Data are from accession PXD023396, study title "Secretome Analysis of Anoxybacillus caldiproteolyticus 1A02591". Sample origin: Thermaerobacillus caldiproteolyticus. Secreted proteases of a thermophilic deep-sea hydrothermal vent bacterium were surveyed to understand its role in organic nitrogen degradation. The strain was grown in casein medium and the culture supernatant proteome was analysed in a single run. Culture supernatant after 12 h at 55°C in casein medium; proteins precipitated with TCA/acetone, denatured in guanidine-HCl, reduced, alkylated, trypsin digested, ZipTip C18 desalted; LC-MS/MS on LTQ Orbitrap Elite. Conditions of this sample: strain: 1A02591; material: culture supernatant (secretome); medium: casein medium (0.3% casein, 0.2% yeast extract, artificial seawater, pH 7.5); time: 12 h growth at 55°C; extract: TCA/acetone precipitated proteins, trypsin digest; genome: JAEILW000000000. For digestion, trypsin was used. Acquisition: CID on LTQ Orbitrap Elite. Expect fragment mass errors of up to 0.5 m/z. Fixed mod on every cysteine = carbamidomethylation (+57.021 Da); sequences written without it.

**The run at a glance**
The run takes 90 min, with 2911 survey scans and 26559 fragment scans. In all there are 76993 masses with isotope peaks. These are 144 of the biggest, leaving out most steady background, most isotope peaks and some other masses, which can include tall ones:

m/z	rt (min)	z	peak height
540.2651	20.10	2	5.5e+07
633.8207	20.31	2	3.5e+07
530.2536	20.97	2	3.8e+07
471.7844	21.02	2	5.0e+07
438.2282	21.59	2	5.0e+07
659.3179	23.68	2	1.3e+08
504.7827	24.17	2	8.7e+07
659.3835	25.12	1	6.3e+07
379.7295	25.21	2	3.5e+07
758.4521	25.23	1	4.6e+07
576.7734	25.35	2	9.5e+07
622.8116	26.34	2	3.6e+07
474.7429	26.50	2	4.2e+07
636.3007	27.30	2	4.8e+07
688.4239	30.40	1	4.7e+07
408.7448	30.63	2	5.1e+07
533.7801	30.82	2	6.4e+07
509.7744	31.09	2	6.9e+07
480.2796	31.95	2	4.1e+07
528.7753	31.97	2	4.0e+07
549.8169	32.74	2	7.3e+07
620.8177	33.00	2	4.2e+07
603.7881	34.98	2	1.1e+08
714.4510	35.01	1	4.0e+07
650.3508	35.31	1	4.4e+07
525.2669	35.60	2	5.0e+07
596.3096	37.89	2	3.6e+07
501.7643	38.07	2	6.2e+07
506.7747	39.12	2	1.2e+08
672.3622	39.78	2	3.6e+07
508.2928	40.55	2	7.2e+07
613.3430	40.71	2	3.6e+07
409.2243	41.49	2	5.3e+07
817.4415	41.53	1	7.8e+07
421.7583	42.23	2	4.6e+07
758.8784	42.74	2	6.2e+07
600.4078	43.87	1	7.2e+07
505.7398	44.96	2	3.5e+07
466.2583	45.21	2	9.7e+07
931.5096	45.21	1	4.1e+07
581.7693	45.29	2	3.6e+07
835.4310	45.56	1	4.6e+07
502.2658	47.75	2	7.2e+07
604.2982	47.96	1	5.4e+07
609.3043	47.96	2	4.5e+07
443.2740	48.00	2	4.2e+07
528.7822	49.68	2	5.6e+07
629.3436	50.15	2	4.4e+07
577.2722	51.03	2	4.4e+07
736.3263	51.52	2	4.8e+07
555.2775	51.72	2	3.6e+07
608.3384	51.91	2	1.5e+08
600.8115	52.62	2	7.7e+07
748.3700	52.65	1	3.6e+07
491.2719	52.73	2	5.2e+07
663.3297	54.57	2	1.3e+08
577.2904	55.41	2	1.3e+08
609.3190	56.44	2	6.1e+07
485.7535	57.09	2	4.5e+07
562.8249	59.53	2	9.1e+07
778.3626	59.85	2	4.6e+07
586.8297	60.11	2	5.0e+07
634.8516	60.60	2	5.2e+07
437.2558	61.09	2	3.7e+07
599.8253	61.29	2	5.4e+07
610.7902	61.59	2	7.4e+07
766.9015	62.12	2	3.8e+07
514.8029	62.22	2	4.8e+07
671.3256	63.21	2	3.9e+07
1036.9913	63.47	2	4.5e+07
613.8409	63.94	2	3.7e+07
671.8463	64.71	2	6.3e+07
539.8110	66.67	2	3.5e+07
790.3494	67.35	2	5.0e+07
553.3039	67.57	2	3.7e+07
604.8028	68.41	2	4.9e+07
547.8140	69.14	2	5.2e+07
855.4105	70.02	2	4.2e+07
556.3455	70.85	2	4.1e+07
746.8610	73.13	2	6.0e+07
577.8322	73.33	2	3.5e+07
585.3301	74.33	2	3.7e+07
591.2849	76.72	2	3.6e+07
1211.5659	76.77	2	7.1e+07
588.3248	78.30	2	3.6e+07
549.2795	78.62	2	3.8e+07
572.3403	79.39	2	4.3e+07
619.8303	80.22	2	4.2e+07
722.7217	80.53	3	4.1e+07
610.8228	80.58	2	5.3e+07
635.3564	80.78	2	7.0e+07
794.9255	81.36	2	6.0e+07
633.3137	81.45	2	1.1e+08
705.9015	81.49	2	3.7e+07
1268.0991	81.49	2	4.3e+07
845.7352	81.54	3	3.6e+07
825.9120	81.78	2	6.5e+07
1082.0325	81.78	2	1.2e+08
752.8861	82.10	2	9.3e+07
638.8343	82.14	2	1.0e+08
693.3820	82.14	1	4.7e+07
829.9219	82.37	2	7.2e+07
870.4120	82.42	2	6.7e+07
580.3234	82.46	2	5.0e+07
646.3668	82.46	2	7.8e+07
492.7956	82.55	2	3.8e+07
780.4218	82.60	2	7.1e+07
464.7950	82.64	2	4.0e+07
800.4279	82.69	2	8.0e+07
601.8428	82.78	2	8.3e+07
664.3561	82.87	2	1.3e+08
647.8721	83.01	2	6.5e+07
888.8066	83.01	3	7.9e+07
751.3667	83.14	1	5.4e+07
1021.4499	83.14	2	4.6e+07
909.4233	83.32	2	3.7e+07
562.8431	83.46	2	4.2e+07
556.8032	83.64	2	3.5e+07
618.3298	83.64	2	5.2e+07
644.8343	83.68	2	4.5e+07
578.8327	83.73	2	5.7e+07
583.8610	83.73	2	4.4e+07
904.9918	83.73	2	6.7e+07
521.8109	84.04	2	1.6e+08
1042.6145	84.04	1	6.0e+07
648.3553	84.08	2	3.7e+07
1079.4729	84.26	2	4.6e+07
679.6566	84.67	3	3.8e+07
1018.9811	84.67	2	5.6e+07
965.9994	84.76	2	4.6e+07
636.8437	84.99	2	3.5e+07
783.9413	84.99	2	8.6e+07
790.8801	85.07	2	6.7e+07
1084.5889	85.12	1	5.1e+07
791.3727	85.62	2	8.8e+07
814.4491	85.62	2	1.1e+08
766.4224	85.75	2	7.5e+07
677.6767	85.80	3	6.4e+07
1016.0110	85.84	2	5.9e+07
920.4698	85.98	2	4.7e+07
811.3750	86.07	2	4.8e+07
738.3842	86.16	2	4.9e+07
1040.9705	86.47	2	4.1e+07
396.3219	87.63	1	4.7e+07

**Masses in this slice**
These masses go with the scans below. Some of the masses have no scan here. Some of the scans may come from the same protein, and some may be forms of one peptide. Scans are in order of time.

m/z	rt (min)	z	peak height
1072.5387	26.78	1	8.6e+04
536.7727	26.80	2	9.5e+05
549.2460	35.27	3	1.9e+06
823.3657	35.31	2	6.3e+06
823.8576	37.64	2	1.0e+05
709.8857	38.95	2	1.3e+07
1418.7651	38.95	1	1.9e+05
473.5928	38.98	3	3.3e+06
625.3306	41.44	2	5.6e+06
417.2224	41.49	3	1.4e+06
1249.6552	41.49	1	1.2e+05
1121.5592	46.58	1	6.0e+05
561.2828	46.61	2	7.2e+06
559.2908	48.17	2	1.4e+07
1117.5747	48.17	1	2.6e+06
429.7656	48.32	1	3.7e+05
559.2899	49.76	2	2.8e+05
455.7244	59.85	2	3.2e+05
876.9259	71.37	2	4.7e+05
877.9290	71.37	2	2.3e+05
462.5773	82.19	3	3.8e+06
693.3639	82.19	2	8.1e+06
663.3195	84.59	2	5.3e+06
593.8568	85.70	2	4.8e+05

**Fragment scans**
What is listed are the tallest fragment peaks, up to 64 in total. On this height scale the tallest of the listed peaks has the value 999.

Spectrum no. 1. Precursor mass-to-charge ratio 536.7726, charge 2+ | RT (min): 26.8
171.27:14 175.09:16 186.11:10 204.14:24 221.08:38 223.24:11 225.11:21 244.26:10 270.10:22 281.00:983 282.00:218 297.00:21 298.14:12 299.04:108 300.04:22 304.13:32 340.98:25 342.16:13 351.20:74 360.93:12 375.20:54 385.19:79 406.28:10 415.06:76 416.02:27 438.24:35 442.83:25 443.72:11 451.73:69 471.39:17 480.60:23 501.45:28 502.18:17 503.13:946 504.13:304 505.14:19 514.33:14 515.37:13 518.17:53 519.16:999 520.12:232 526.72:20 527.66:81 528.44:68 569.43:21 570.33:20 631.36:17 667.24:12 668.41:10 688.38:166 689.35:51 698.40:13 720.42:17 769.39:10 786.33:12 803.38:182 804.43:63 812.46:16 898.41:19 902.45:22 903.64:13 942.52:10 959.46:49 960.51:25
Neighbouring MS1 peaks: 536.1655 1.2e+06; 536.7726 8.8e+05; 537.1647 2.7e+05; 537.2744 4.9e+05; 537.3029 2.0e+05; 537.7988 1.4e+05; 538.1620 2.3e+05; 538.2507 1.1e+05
Suggested sequence: IGVDGQQAER
Probability: 99%
Lower-ranked matches: none found
Assignments:
503.13 → y4
504.13 → y4 isotope
803.38 → y7
688.38 → y6
527.66 → p-H2O++
385.19 → b4
451.73 → y8++
804.43 → y7 isotope
375.20 → y3
689.35 → y6 isotope
959.46 → y9
304.13 → y2
960.51 → y9 isotope
270.10 → b3
902.45 → y8
903.64 → y8 isotope

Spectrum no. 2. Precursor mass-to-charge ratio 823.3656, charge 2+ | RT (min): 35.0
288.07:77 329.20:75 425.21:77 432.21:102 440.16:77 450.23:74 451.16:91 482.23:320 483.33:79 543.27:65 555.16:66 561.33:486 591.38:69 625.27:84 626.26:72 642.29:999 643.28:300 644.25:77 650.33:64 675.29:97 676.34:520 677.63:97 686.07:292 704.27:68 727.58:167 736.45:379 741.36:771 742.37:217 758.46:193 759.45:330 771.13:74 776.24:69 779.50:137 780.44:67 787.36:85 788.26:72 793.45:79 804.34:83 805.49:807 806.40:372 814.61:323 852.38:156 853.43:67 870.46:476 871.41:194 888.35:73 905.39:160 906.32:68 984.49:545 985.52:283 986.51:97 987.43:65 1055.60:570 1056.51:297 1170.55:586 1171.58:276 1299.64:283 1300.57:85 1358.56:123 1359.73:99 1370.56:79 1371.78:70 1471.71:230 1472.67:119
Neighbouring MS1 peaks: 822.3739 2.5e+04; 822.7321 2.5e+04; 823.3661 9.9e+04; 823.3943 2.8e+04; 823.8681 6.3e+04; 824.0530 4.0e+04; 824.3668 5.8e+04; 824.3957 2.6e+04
Suggested sequence: SSTAEDANEVCGHIR
Probability: 99%
Lower-ranked matches: none found
Assignments:
642.29 → y5
741.36 → y6
1170.55 → y10
1055.60 → y9
984.49 → y8
870.46 → y7
736.45 → y13++ or b14++
814.61 → p-H2O++
482.23 → y4
643.28 → y5 isotope
1056.51 → y9 isotope
686.07 → y12++
985.52 → y8 isotope
1299.64 → y11
1171.58 → y10 isotope
1471.71 → y13
742.37 → y6 isotope
871.41 → y7 isotope
758.46 → b8-H2O
727.58 → y13-H2O++ or b14-H2O++
905.39 → b9
852.38 → y7-H2O
1358.56 → b13
1472.67 → y13 isotope
1359.73 → b13 isotope
1300.57 → y11 isotope
625.27 → y5-NH3
1370.56 → y12
483.33 → y4 isotope
425.21 → y3
329.20 → b4-H2O
888.35 → b9-NH3
591.38 → b6
776.24 → b8
906.32 → b9 isotope
650.33 → y11++

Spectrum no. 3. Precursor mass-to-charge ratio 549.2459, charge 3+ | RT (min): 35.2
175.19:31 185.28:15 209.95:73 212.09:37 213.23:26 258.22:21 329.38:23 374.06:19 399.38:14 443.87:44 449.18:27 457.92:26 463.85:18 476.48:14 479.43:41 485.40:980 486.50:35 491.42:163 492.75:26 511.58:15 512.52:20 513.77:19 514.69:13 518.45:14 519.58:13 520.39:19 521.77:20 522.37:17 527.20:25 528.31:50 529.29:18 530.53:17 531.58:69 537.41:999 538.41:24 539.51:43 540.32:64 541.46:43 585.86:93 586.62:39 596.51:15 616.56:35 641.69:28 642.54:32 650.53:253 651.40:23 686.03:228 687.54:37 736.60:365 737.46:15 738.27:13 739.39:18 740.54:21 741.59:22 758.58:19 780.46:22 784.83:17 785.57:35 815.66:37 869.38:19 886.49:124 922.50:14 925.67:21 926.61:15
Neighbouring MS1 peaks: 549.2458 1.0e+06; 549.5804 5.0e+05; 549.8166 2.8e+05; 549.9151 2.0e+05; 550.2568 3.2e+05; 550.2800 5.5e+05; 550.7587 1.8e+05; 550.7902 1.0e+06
Same neutral mass as scan 2, at another charge and at about the same time. Recurring here: that scan's y5, y6, y11++ and y12++.
Suggested sequence: SSTAEDANEVCGHIR
Probability: 99%
Lower-ranked matches: none found
Assignments:
485.40 → y13-H2O+++
736.60 → y13++ or b14++
650.53 → y11++
686.03 → y12++
491.42 → y13+++
585.86 → y10++
528.31 → y9++
642.54 → y5
492.75 → y8++
741.59 → y6
258.22 → b3-H2O

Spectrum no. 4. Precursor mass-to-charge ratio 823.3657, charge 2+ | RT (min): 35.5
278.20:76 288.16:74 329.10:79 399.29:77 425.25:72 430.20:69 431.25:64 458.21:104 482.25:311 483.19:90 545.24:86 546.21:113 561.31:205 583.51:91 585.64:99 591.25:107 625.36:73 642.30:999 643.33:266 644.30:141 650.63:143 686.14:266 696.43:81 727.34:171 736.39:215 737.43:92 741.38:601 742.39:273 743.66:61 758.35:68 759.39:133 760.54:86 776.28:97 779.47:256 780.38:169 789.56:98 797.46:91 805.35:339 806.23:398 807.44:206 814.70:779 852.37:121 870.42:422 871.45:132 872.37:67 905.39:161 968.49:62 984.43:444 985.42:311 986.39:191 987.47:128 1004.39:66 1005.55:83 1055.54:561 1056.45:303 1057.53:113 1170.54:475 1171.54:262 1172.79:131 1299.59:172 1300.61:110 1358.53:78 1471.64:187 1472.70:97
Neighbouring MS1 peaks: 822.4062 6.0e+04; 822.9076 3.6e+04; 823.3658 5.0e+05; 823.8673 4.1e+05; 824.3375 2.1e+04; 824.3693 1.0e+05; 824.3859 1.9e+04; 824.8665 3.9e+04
The same precursor as scan 2. Recurring here: that scan's y4, y5, y6, y7, y8, y9, y10 and y11.
Suggested sequence: SSTAEDANEVCGHIR
Probability: 99%
Lower-ranked matches: none found
Assignments:
642.30 → y5
814.70 → p-H2O++
741.38 → y6
1055.54 → y9
1170.54 → y10
984.43 → y8
870.42 → y7
985.42 → y8 isotope
482.25 → y4
1056.45 → y9 isotope
742.39 → y6 isotope
643.33 → y5 isotope
1171.54 → y10 isotope
736.39 → y13++ or b14++
1471.64 → y13 or b14
1299.59 → y11
727.34 → y13-H2O++ or b14-H2O++
905.39 → b9
871.45 → y7 isotope
852.37 → y7-H2O
1300.61 → y11 isotope
591.25 → b6
458.21 → b5-H2O
776.28 → b8
483.19 → y4 isotope
329.10 → b4-H2O
1358.53 → b13
288.16 → y2
625.36 → y5-NH3
425.25 → y3
758.35 → b8-H2O
1004.39 → b10

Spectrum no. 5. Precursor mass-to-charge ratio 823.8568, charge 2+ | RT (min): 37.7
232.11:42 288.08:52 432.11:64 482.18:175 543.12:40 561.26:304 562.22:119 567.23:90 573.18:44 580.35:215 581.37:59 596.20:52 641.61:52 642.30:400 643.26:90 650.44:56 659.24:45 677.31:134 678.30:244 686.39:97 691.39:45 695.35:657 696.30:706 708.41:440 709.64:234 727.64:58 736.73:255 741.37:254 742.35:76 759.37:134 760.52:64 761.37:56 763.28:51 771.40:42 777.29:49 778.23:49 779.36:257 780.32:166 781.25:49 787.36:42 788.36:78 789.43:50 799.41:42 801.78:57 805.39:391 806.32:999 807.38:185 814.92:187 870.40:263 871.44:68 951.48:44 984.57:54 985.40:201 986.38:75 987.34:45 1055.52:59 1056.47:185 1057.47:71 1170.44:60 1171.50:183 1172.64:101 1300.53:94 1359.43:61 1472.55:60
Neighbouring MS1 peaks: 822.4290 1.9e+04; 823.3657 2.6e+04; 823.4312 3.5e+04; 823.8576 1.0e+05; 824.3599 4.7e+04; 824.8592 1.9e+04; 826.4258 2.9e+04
Compared with scan 4, the neutral mass is about 0.98 Da heavier. Recurring here: that scan's y2, y4, y5, y6 and y7.
Suggested sequence: SSTAEDAN[+0.9840]EVCGHIR
Probability: 99%
Lower-ranked matches: none found
Assignments:
642.30 → y5
870.40 → y7
736.73 → y13++ or b14++
741.37 → y6
985.40 → y8
814.92 → p-H2O++
1056.47 → y9
1171.50 → y10
482.18 → y4
759.37 → b8-H2O
677.31 → y12-H2O++
1172.64 → y10 isotope
686.39 → y12++
1300.53 → y11
643.26 → y5 isotope
742.35 → y6 isotope
986.38 → y8 isotope
1057.47 → y9 isotope
871.44 → y7 isotope
760.52 → b8-H2O isotope
1359.43 → b13
288.08 → y2
777.29 → b8
573.18 → b6-H2O
771.40 → y14-H2O++

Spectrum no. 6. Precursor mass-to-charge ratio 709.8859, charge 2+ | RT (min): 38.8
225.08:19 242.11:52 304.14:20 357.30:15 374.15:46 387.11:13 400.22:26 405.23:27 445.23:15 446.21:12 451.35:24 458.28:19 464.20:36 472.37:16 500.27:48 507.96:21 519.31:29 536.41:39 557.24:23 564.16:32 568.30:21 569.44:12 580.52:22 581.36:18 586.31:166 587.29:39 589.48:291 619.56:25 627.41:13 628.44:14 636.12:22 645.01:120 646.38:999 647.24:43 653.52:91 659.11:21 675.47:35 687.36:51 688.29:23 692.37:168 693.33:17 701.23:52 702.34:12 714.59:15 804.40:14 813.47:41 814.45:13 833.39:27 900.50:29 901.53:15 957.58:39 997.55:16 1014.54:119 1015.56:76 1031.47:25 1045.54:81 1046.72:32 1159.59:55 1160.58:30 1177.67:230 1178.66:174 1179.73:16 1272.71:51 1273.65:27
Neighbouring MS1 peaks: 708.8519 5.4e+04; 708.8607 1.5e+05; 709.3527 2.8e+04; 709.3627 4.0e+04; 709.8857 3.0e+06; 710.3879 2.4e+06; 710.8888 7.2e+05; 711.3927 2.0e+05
Suggested sequence: IQYGGSVKPDNIK
Probability: 99%
Lower-ranked matches: none found
Assignments:
589.48 → y11++
1177.67 → y11
1178.66 → y11 isotope
586.31 → y5
1014.54 → y10
653.52 → y12++
1045.54 → b10
1015.56 → y10 isotope
242.11 → b2
687.36 → b7-H2O
1272.71 → b12
374.15 → y3
813.47 → y7
587.29 → y5 isotope
957.58 → y9
1046.72 → b10 isotope
900.50 → y8
519.31 → b5
833.39 → b8
1273.65 → b12 isotope
405.23 → b3
507.96 → y10++
568.30 → y5-H2O
225.08 → b2-NH3
445.23 → b4-NH3
901.53 → y8 isotope
814.45 → y7 isotope

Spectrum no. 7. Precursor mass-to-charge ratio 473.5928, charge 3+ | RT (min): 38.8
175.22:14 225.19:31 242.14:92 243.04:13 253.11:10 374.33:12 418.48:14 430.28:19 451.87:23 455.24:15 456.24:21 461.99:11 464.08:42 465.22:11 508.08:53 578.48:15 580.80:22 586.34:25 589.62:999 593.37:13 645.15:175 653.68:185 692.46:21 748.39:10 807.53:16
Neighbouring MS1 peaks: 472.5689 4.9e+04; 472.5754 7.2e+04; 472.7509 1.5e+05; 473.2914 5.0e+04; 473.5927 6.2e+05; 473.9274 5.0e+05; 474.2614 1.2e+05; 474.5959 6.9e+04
The same neutral mass as scan 6, at another charge and at about the same time. Recurring here: that scan's b2, y5, y10++, y11++ and y12++.
Suggested sequence: IQYGGSVKPDNIK
Probability: 99%
Lower-ranked matches: none found
Assignments:
589.62 → y11++
653.68 → y12++
645.15 → y12-NH3++
242.14 → b2
508.08 → y10++
225.19 → b2-NH3
586.34 → y5

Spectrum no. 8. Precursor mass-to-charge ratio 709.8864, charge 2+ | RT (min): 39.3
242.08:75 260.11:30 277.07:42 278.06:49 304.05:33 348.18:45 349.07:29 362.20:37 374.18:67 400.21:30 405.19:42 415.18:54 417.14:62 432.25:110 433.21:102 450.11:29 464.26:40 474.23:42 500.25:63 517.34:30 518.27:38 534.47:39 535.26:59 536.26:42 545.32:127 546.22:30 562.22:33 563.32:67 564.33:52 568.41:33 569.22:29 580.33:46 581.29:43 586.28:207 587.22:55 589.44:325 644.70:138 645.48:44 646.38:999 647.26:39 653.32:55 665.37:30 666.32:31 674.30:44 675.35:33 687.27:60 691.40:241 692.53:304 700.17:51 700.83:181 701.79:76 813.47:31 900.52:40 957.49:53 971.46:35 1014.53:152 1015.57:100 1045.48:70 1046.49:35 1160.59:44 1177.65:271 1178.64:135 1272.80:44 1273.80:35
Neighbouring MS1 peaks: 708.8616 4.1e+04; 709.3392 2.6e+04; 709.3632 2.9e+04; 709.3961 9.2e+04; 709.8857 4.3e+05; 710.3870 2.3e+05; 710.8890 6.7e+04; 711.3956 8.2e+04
Same precursor as scan 6. Recurring here: scan 6's y5, y7, y8, y9, y10, y11, y11++ and y12++.
Suggested sequence: IQYGGSVKPDNIK
Probability: 99%
Lower-ranked matches: none found
Assignments:
589.44 → y11++
1177.65 → y11
586.28 → y5
700.83 → p-H2O++
1014.53 → y10
1178.64 → y11 isotope
1015.57 → y10 isotope
242.08 → b2
1045.48 → b10
374.18 → y3
687.27 → b7-H2O
653.32 → y12++
587.22 → y5 isotope
957.49 → y9
1160.59 → y11-NH3
405.19 → b3
900.52 → y8
1046.49 → b10 isotope
813.47 → y7
260.11 → y2

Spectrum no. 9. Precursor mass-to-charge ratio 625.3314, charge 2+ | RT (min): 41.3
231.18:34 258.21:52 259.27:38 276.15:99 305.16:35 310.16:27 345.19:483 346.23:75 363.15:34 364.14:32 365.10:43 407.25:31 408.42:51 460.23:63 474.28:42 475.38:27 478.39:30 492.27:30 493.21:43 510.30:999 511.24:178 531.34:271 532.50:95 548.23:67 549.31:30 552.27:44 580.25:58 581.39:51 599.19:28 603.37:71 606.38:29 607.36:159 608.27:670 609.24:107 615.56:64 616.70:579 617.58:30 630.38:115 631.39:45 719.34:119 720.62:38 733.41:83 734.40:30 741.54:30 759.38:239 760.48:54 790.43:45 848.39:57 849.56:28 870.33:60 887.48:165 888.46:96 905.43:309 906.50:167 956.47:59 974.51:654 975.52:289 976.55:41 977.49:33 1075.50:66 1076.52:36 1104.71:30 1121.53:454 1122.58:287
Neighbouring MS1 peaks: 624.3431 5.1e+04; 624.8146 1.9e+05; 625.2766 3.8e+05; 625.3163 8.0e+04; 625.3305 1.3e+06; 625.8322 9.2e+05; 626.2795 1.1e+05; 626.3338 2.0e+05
Suggested sequence: KFSQEVADAVR
Probability: 99%
Lower-ranked matches: none found
Assignments:
974.51 → y9
616.70 → p-H2O++
345.19 → y3
1121.53 → y10
905.43 → b8
975.52 → y9 isotope
1122.58 → y10 isotope
531.34 → y5
759.38 → y7
906.50 → b8 isotope
887.48 → y8
719.34 → b6
630.38 → y6
276.15 → b2
888.46 → y8 isotope
532.50 → y5 isotope
1075.50 → b10
460.23 → y4
870.33 → y8-NH3
956.47 → y9-H2O
760.48 → y7 isotope
258.21 → b2-H2O
790.43 → b7
631.39 → y6 isotope
474.28 → b4-NH3
1076.52 → b10 isotope
363.15 → b3

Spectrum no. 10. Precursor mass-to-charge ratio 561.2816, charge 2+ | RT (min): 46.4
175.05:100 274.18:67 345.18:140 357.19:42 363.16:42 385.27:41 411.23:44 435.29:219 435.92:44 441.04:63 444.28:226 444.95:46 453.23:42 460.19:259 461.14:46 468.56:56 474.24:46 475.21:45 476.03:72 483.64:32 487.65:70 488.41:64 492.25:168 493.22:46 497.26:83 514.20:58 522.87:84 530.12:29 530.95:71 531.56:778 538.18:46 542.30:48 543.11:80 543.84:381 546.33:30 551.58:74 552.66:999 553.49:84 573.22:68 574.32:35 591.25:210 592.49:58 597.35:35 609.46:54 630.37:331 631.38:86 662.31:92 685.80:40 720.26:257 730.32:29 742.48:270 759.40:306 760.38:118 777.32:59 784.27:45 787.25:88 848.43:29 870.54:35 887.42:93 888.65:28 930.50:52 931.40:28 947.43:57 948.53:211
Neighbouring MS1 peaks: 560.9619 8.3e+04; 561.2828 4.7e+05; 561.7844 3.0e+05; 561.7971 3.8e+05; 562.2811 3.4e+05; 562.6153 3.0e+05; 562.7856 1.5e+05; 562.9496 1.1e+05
Relative to scan 9, the neutral mass is about 128.10 Da lighter. Shared peaks include scan 9's y4, y6, y7 and y8. Shifted by that mass: that scan's b6 to 591.25 (b5 here), b7 to 662.31 (b6 here), b8 to 777.32 (b7 here), b10 to 947.43 (b9 here).
Suggested sequence: FSQEVADAVR
Probability: 99%
Lower-ranked matches: none found
Assignments:
552.66 → p-H2O++
630.37 → y6
759.40 → y7
460.19 → y4
444.28 → y8++
435.29 → y8-H2O++
591.25 → b5
492.25 → b4
345.18 → y3 or b3-H2O
760.38 → y7 isotope
175.05 → y1
887.42 → y8
662.31 → b6
631.38 → y6 isotope
573.22 → b5-H2O
274.18 → y2
777.32 → b7
514.20 → y5-NH3
947.43 → b9
930.50 → b9-NH3
461.14 → y4 isotope
493.22 → b4 isotope
474.24 → b4-H2O
363.16 → b3
848.43 → b8
931.40 → b9-NH3 isotope

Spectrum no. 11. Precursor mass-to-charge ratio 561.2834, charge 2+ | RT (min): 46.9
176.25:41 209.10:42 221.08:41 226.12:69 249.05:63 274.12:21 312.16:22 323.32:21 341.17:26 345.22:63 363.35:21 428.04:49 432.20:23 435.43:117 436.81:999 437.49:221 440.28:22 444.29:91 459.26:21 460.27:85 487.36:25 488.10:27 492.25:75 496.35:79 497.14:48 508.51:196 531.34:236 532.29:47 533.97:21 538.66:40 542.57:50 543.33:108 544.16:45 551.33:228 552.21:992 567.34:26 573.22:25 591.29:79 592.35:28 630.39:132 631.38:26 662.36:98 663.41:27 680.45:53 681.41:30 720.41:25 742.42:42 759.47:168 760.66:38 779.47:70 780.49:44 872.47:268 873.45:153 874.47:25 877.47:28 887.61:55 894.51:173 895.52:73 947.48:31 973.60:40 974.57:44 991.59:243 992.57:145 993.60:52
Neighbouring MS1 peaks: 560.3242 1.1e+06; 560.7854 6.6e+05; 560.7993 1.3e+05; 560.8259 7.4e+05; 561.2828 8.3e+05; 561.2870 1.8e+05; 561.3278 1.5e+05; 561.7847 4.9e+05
Same precursor as scan 10. The peaks in common include that scan's b6, b9, y2, y4, y6, y7, y8 and y8++.
Suggested sequence: FSQEVADAVR
Probability: 99%
Lower-ranked matches: none found
Assignments:
552.21 → p-H2O++
531.34 → y5
759.47 → y7
630.39 → y6
435.43 → y8-H2O++
662.36 → b6
444.29 → y8++
460.27 → y4
591.29 → b5
492.25 → b4
887.61 → y8
532.29 → y5 isotope
974.57 → y9
742.42 → y7-NH3
760.66 → y7 isotope
947.48 → b9
592.35 → b5 isotope
663.41 → b6 isotope
631.38 → y6 isotope
573.22 → b5-H2O
274.12 → y2

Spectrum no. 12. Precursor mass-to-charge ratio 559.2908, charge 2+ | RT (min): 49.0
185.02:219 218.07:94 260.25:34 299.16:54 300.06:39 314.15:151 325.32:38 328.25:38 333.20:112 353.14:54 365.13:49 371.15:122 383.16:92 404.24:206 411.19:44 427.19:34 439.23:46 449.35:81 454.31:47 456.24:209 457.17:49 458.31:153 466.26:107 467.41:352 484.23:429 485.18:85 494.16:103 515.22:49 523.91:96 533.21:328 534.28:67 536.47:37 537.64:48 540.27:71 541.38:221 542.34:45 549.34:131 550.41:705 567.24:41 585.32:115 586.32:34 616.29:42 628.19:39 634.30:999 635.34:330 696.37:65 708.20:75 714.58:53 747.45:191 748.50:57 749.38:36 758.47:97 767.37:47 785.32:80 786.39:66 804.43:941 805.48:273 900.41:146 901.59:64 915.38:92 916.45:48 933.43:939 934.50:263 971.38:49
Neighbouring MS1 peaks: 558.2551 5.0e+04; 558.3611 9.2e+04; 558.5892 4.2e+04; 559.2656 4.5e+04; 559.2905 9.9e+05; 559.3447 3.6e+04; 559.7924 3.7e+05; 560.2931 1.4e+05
Suggested sequence: ALEGLTEADAK
Probability: 99%
Lower-ranked matches: none found
Assignments:
634.30 → y6
804.43 → y8
933.43 → y9
550.41 → p-H2O++
484.23 → b5
467.41 → y9++
635.34 → y6 isotope
533.21 → y5
805.48 → y8 isotope
934.50 → y9 isotope
185.02 → b2
456.24 → a5
404.24 → y4
747.45 → y7
458.31 → y9-H2O++
314.15 → b3
900.41 → b9
371.15 → b4
585.32 → b6
333.20 → y3
466.26 → b5-H2O
523.91 → y10++
218.07 → y2
915.38 → y9-H2O
485.18 → b5 isotope
785.32 → b8
534.28 → y5 isotope
696.37 → b7-H2O
901.59 → b9 isotope
748.50 → y7 isotope
353.14 → b4-H2O
515.22 → y5-H2O
971.38 → b10
767.37 → b8-H2O
616.29 → y6-H2O
567.24 → b6-H2O
586.32 → b6 isotope

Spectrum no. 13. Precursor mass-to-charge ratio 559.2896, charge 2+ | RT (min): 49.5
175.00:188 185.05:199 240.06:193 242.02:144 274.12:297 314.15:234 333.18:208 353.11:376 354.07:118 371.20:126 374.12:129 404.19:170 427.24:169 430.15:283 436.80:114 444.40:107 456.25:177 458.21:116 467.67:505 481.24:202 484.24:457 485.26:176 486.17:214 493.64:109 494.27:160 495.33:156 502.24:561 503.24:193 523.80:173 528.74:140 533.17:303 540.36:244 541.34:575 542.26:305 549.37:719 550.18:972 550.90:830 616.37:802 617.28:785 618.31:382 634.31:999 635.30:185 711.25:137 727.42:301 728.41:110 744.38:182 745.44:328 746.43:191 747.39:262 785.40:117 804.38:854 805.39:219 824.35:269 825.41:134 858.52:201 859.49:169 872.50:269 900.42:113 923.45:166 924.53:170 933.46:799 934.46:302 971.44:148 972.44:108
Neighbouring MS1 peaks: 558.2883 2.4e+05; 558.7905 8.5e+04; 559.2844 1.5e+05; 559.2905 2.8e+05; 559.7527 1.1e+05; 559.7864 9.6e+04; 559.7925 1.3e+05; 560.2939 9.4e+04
Same precursor as scan 12. Recurring here: that scan's y3, y4, y5, y6, y7, y8, y9 and y10++.
Suggested sequence: ALEGLTEADAK
Probability: 99%
Lower-ranked matches: none found
Assignments:
634.31 → y6
550.18 → p-H2O++
804.38 → y8
933.46 → y9
484.24 → b5
353.11 → b4-H2O
533.17 → y5
934.46 → y9 isotope
747.39 → y7
314.15 → b3
805.39 → y8 isotope
333.18 → y3
185.05 → b2
635.30 → y6 isotope
456.25 → a5
485.26 → b5 isotope
523.80 → y10++
404.19 → y4
971.44 → b10
371.20 → b4
354.07 → b4-H2O isotope
785.40 → b8
900.42 → b9
972.44 → b10 isotope

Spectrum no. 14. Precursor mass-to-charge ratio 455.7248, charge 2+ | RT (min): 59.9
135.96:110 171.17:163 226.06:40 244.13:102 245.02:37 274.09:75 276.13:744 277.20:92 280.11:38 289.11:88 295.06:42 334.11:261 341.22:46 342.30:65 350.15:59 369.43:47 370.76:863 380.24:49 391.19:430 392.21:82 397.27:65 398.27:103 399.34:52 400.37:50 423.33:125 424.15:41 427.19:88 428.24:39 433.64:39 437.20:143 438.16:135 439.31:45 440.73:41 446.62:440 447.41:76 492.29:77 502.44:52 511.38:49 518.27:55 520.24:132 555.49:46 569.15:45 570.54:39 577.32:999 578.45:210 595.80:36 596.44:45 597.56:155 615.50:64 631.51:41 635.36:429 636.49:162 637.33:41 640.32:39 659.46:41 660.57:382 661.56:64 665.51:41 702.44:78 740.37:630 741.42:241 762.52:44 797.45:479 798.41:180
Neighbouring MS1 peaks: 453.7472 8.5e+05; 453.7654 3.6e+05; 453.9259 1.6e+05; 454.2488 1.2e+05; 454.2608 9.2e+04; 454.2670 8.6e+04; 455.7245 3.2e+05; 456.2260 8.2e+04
Suggested sequence: LGYWDTR
Probability: 99%
Lower-ranked matches: none found
Assignments:
577.32 → y4
370.76 → y5++
276.13 → y2
740.37 → y5
797.45 → y6
446.62 → p-H2O++
391.19 → y3
635.36 → b5
334.11 → b3
741.42 → y5 isotope
578.45 → y4 isotope
798.41 → y6 isotope
171.17 → b2
636.49 → b5 isotope
520.24 → b4
135.96 → imm. Y
289.11 → y4++
392.21 → y3 isotope
492.29 → a4

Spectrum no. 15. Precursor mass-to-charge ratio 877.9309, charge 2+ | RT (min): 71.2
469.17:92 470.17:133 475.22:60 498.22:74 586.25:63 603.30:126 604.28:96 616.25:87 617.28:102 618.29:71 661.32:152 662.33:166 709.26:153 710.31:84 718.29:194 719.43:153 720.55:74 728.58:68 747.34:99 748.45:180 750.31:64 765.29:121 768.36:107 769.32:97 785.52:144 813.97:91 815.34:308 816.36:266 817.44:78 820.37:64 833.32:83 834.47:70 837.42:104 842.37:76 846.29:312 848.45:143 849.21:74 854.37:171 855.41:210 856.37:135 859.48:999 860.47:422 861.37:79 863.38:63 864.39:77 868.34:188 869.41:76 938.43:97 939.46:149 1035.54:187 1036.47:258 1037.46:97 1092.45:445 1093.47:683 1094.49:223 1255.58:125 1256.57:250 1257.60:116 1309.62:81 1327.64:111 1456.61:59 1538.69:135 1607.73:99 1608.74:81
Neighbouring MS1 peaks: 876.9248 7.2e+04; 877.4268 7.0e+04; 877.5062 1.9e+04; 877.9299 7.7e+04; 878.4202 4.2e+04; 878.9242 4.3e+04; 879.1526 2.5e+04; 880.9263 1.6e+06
Suggested sequence: ALIEAYGYGPDQDNVK via the M+2 peak
Probability: 40%
Lower-ranked matches: ALIEAYGYGPDQ[+0.9840]DNVK via the M+1 peak - 30%; ALIEAYGYGPDQDN[+0.9840]VK via the M+1 peak - 25%
Assignments (best match):
1092.45 → y10
815.34 → y7
718.29 → y6 or b7
1035.54 → b10 or y9
854.37 → y8-H2O
661.32 → b6
470.17 → a5
603.30 → y5
1255.58 → y11
938.43 → b9
864.39 → b8-NH3
498.22 → b5
728.58 → y13++
586.25 → y5-NH3
863.38 → b8-H2O
475.22 → y4

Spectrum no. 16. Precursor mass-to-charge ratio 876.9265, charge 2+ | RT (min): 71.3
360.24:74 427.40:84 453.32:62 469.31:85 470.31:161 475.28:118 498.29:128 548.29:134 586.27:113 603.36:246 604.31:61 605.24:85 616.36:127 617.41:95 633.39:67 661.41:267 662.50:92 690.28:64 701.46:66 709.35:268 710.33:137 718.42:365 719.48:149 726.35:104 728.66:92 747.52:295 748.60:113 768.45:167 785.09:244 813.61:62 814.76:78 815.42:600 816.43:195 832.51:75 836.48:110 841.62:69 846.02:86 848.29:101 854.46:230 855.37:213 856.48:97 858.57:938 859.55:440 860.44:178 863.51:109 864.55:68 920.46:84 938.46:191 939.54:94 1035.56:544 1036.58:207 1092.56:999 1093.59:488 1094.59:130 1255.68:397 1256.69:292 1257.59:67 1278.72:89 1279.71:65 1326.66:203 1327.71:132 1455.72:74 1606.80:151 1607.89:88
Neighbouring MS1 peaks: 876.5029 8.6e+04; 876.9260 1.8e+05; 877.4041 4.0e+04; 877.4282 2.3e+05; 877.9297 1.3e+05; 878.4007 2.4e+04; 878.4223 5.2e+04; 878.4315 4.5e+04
Suggested sequence: ALIEAYGYGPDQDNVK
Probability: 99%
Lower-ranked matches: none found
Assignments:
1092.56 → y10
815.42 → y7
1035.56 → y9
1093.59 → y10 isotope
1255.68 → y11
718.42 → y6 or b7
1256.69 → y11 isotope
661.41 → b6
603.36 → y5
785.09 → y14++
854.46 → y8-H2O
1036.58 → y9 isotope
1326.66 → y12
816.43 → y7 isotope
938.46 → b9
470.31 → a5
1606.80 → b15
1327.71 → y12 isotope
498.29 → b5
475.28 → y4
586.27 → y5-NH3
863.51 → b8-H2O
939.54 → b9 isotope
728.66 → y13++
662.50 → b6 isotope
1278.72 → b12
1607.89 → b15 isotope
427.40 → b4
920.46 → b9-H2O
832.51 → y15-H2O++
1455.72 → y13
360.24 → y3
841.62 → y15++
864.55 → b8-H2O isotope
633.39 → a6
1279.71 → b12 isotope
604.31 → y5 isotope

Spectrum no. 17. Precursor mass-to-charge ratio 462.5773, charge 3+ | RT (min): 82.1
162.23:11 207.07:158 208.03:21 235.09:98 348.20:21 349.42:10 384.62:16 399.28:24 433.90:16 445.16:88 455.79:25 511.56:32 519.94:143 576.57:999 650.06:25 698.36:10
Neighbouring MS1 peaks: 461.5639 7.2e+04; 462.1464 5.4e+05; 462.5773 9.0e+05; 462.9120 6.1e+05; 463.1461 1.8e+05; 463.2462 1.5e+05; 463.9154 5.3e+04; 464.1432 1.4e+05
Suggested sequence: SFLQLVEAGRHE
Probability: 99%
Lower-ranked matches: none found
Assignments:
576.57 → y10++
207.07 → a2
519.94 → y9++
235.09 → b2
445.16 → b8++
455.79 → y8++
650.06 → y11++
399.28 → y7++
348.20 → b3
698.36 → y6

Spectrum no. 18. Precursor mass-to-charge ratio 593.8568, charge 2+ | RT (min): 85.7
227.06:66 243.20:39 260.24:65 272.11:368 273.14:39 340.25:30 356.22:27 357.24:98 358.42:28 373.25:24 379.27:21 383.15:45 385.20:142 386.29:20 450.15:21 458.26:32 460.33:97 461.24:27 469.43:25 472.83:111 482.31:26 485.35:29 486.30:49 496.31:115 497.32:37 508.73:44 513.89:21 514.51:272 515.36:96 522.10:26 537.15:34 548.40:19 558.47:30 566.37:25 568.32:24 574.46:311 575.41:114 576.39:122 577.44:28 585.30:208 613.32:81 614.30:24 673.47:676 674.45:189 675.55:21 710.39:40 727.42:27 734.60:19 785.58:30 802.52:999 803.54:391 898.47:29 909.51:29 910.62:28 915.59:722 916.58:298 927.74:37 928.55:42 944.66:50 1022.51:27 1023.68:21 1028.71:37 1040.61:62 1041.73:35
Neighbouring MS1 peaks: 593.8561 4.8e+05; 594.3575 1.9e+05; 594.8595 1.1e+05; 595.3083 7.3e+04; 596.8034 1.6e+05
Suggested sequence: TGLLEVNSILK
Probability: 99%
Lower-ranked matches: none found
Assignments:
802.52 → y7
915.59 → y8
673.47 → y6
803.54 → y7 isotope
272.11 → b3
574.46 → y5
916.58 → y8 isotope
514.51 → b5 or y9++
674.45 → y6 isotope
385.20 → b4
496.31 → b5-H2O
575.41 → y5 isotope
357.24 → a4
460.33 → y4
613.32 → b6
260.24 → y2
1040.61 → b10
486.30 → a5
710.39 → b7-NH3
243.20 → y2-NH3
1028.71 → y9
497.32 → b5-H2O isotope
1041.73 → b10 isotope
458.26 → y8++
909.51 → b9-H2O
461.24 → y4 isotope
727.42 → b7
373.25 → y3
614.30 → b6 isotope
386.29 → b4 isotope

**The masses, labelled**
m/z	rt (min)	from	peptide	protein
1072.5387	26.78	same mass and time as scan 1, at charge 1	IGVDGQQAER	Flagellar hook-associated protein 1 (A0A7V9Z600)
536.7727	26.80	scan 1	IGVDGQQAER	Flagellar hook-associated protein 1 (A0A7V9Z600)
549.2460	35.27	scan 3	SSTAEDANEVCGHIR	tpiA
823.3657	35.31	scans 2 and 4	SSTAEDANEVCGHIR	tpiA
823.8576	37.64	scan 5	SSTAEDAN[+0.9840]EVCGHIR	tpiA
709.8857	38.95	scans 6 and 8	IQYGGSVKPDNIK	tpiA
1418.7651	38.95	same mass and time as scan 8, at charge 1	IQYGGSVKPDNIK	tpiA
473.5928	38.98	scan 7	IQYGGSVKPDNIK	tpiA
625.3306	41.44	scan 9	KFSQEVADAVR	tpiA
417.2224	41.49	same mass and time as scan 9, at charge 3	KFSQEVADAVR	tpiA
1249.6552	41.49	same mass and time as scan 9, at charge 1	KFSQEVADAVR	tpiA
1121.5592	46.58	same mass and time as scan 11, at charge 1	FSQEVADAVR	tpiA
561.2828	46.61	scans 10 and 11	FSQEVADAVR	tpiA
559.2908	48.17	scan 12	ALEGLTEADAK	tpiA
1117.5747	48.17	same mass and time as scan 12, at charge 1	ALEGLTEADAK	tpiA
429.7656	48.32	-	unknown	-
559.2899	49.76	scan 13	ALEGLTEADAK	tpiA
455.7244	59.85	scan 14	LGYWDTR	Flagellar hook-associated protein 1 (A0A7V9Z600)
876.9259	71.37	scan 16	ALIEAYGYGPDQDNVK	Flagellar hook-associated protein 1 (A0A7V9Z600)
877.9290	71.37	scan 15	ALIEAYGYGPDQDNVK via the M+2 peak (uncertain)	Flagellar hook-associated protein 1 (A0A7V9Z600)
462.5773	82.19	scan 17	SFLQLVEAGRHE	tpiA
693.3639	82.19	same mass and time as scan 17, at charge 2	SFLQLVEAGRHE	tpiA
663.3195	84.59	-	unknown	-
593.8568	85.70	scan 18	TGLLEVNSILK	Flagellar hook-associated protein 1 (A0A7V9Z600)

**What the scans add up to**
- Scans 1, 14, 15, 16 and 18: 4 peptides of Flagellar hook-associated protein 1 (HNR31_001391, A0A7V9Z600, Thermaerobacillus caldiproteolyticus). These scans cover residues 92-98, 175-185, 309-324 and 454-463 of its 527 residues.
- Scans 2, 3, 4, 5, 6, 7, 8, 9, 10, 11, 12, 13 and 17: 6 peptides of Triosephosphate isomerase (tpiA, A0A7W0BZK9, Thermaerobacillus caldiproteolyticus). These scans cover residues 150-160, 177-191, 197-220 and 242-253 of its 253 residues.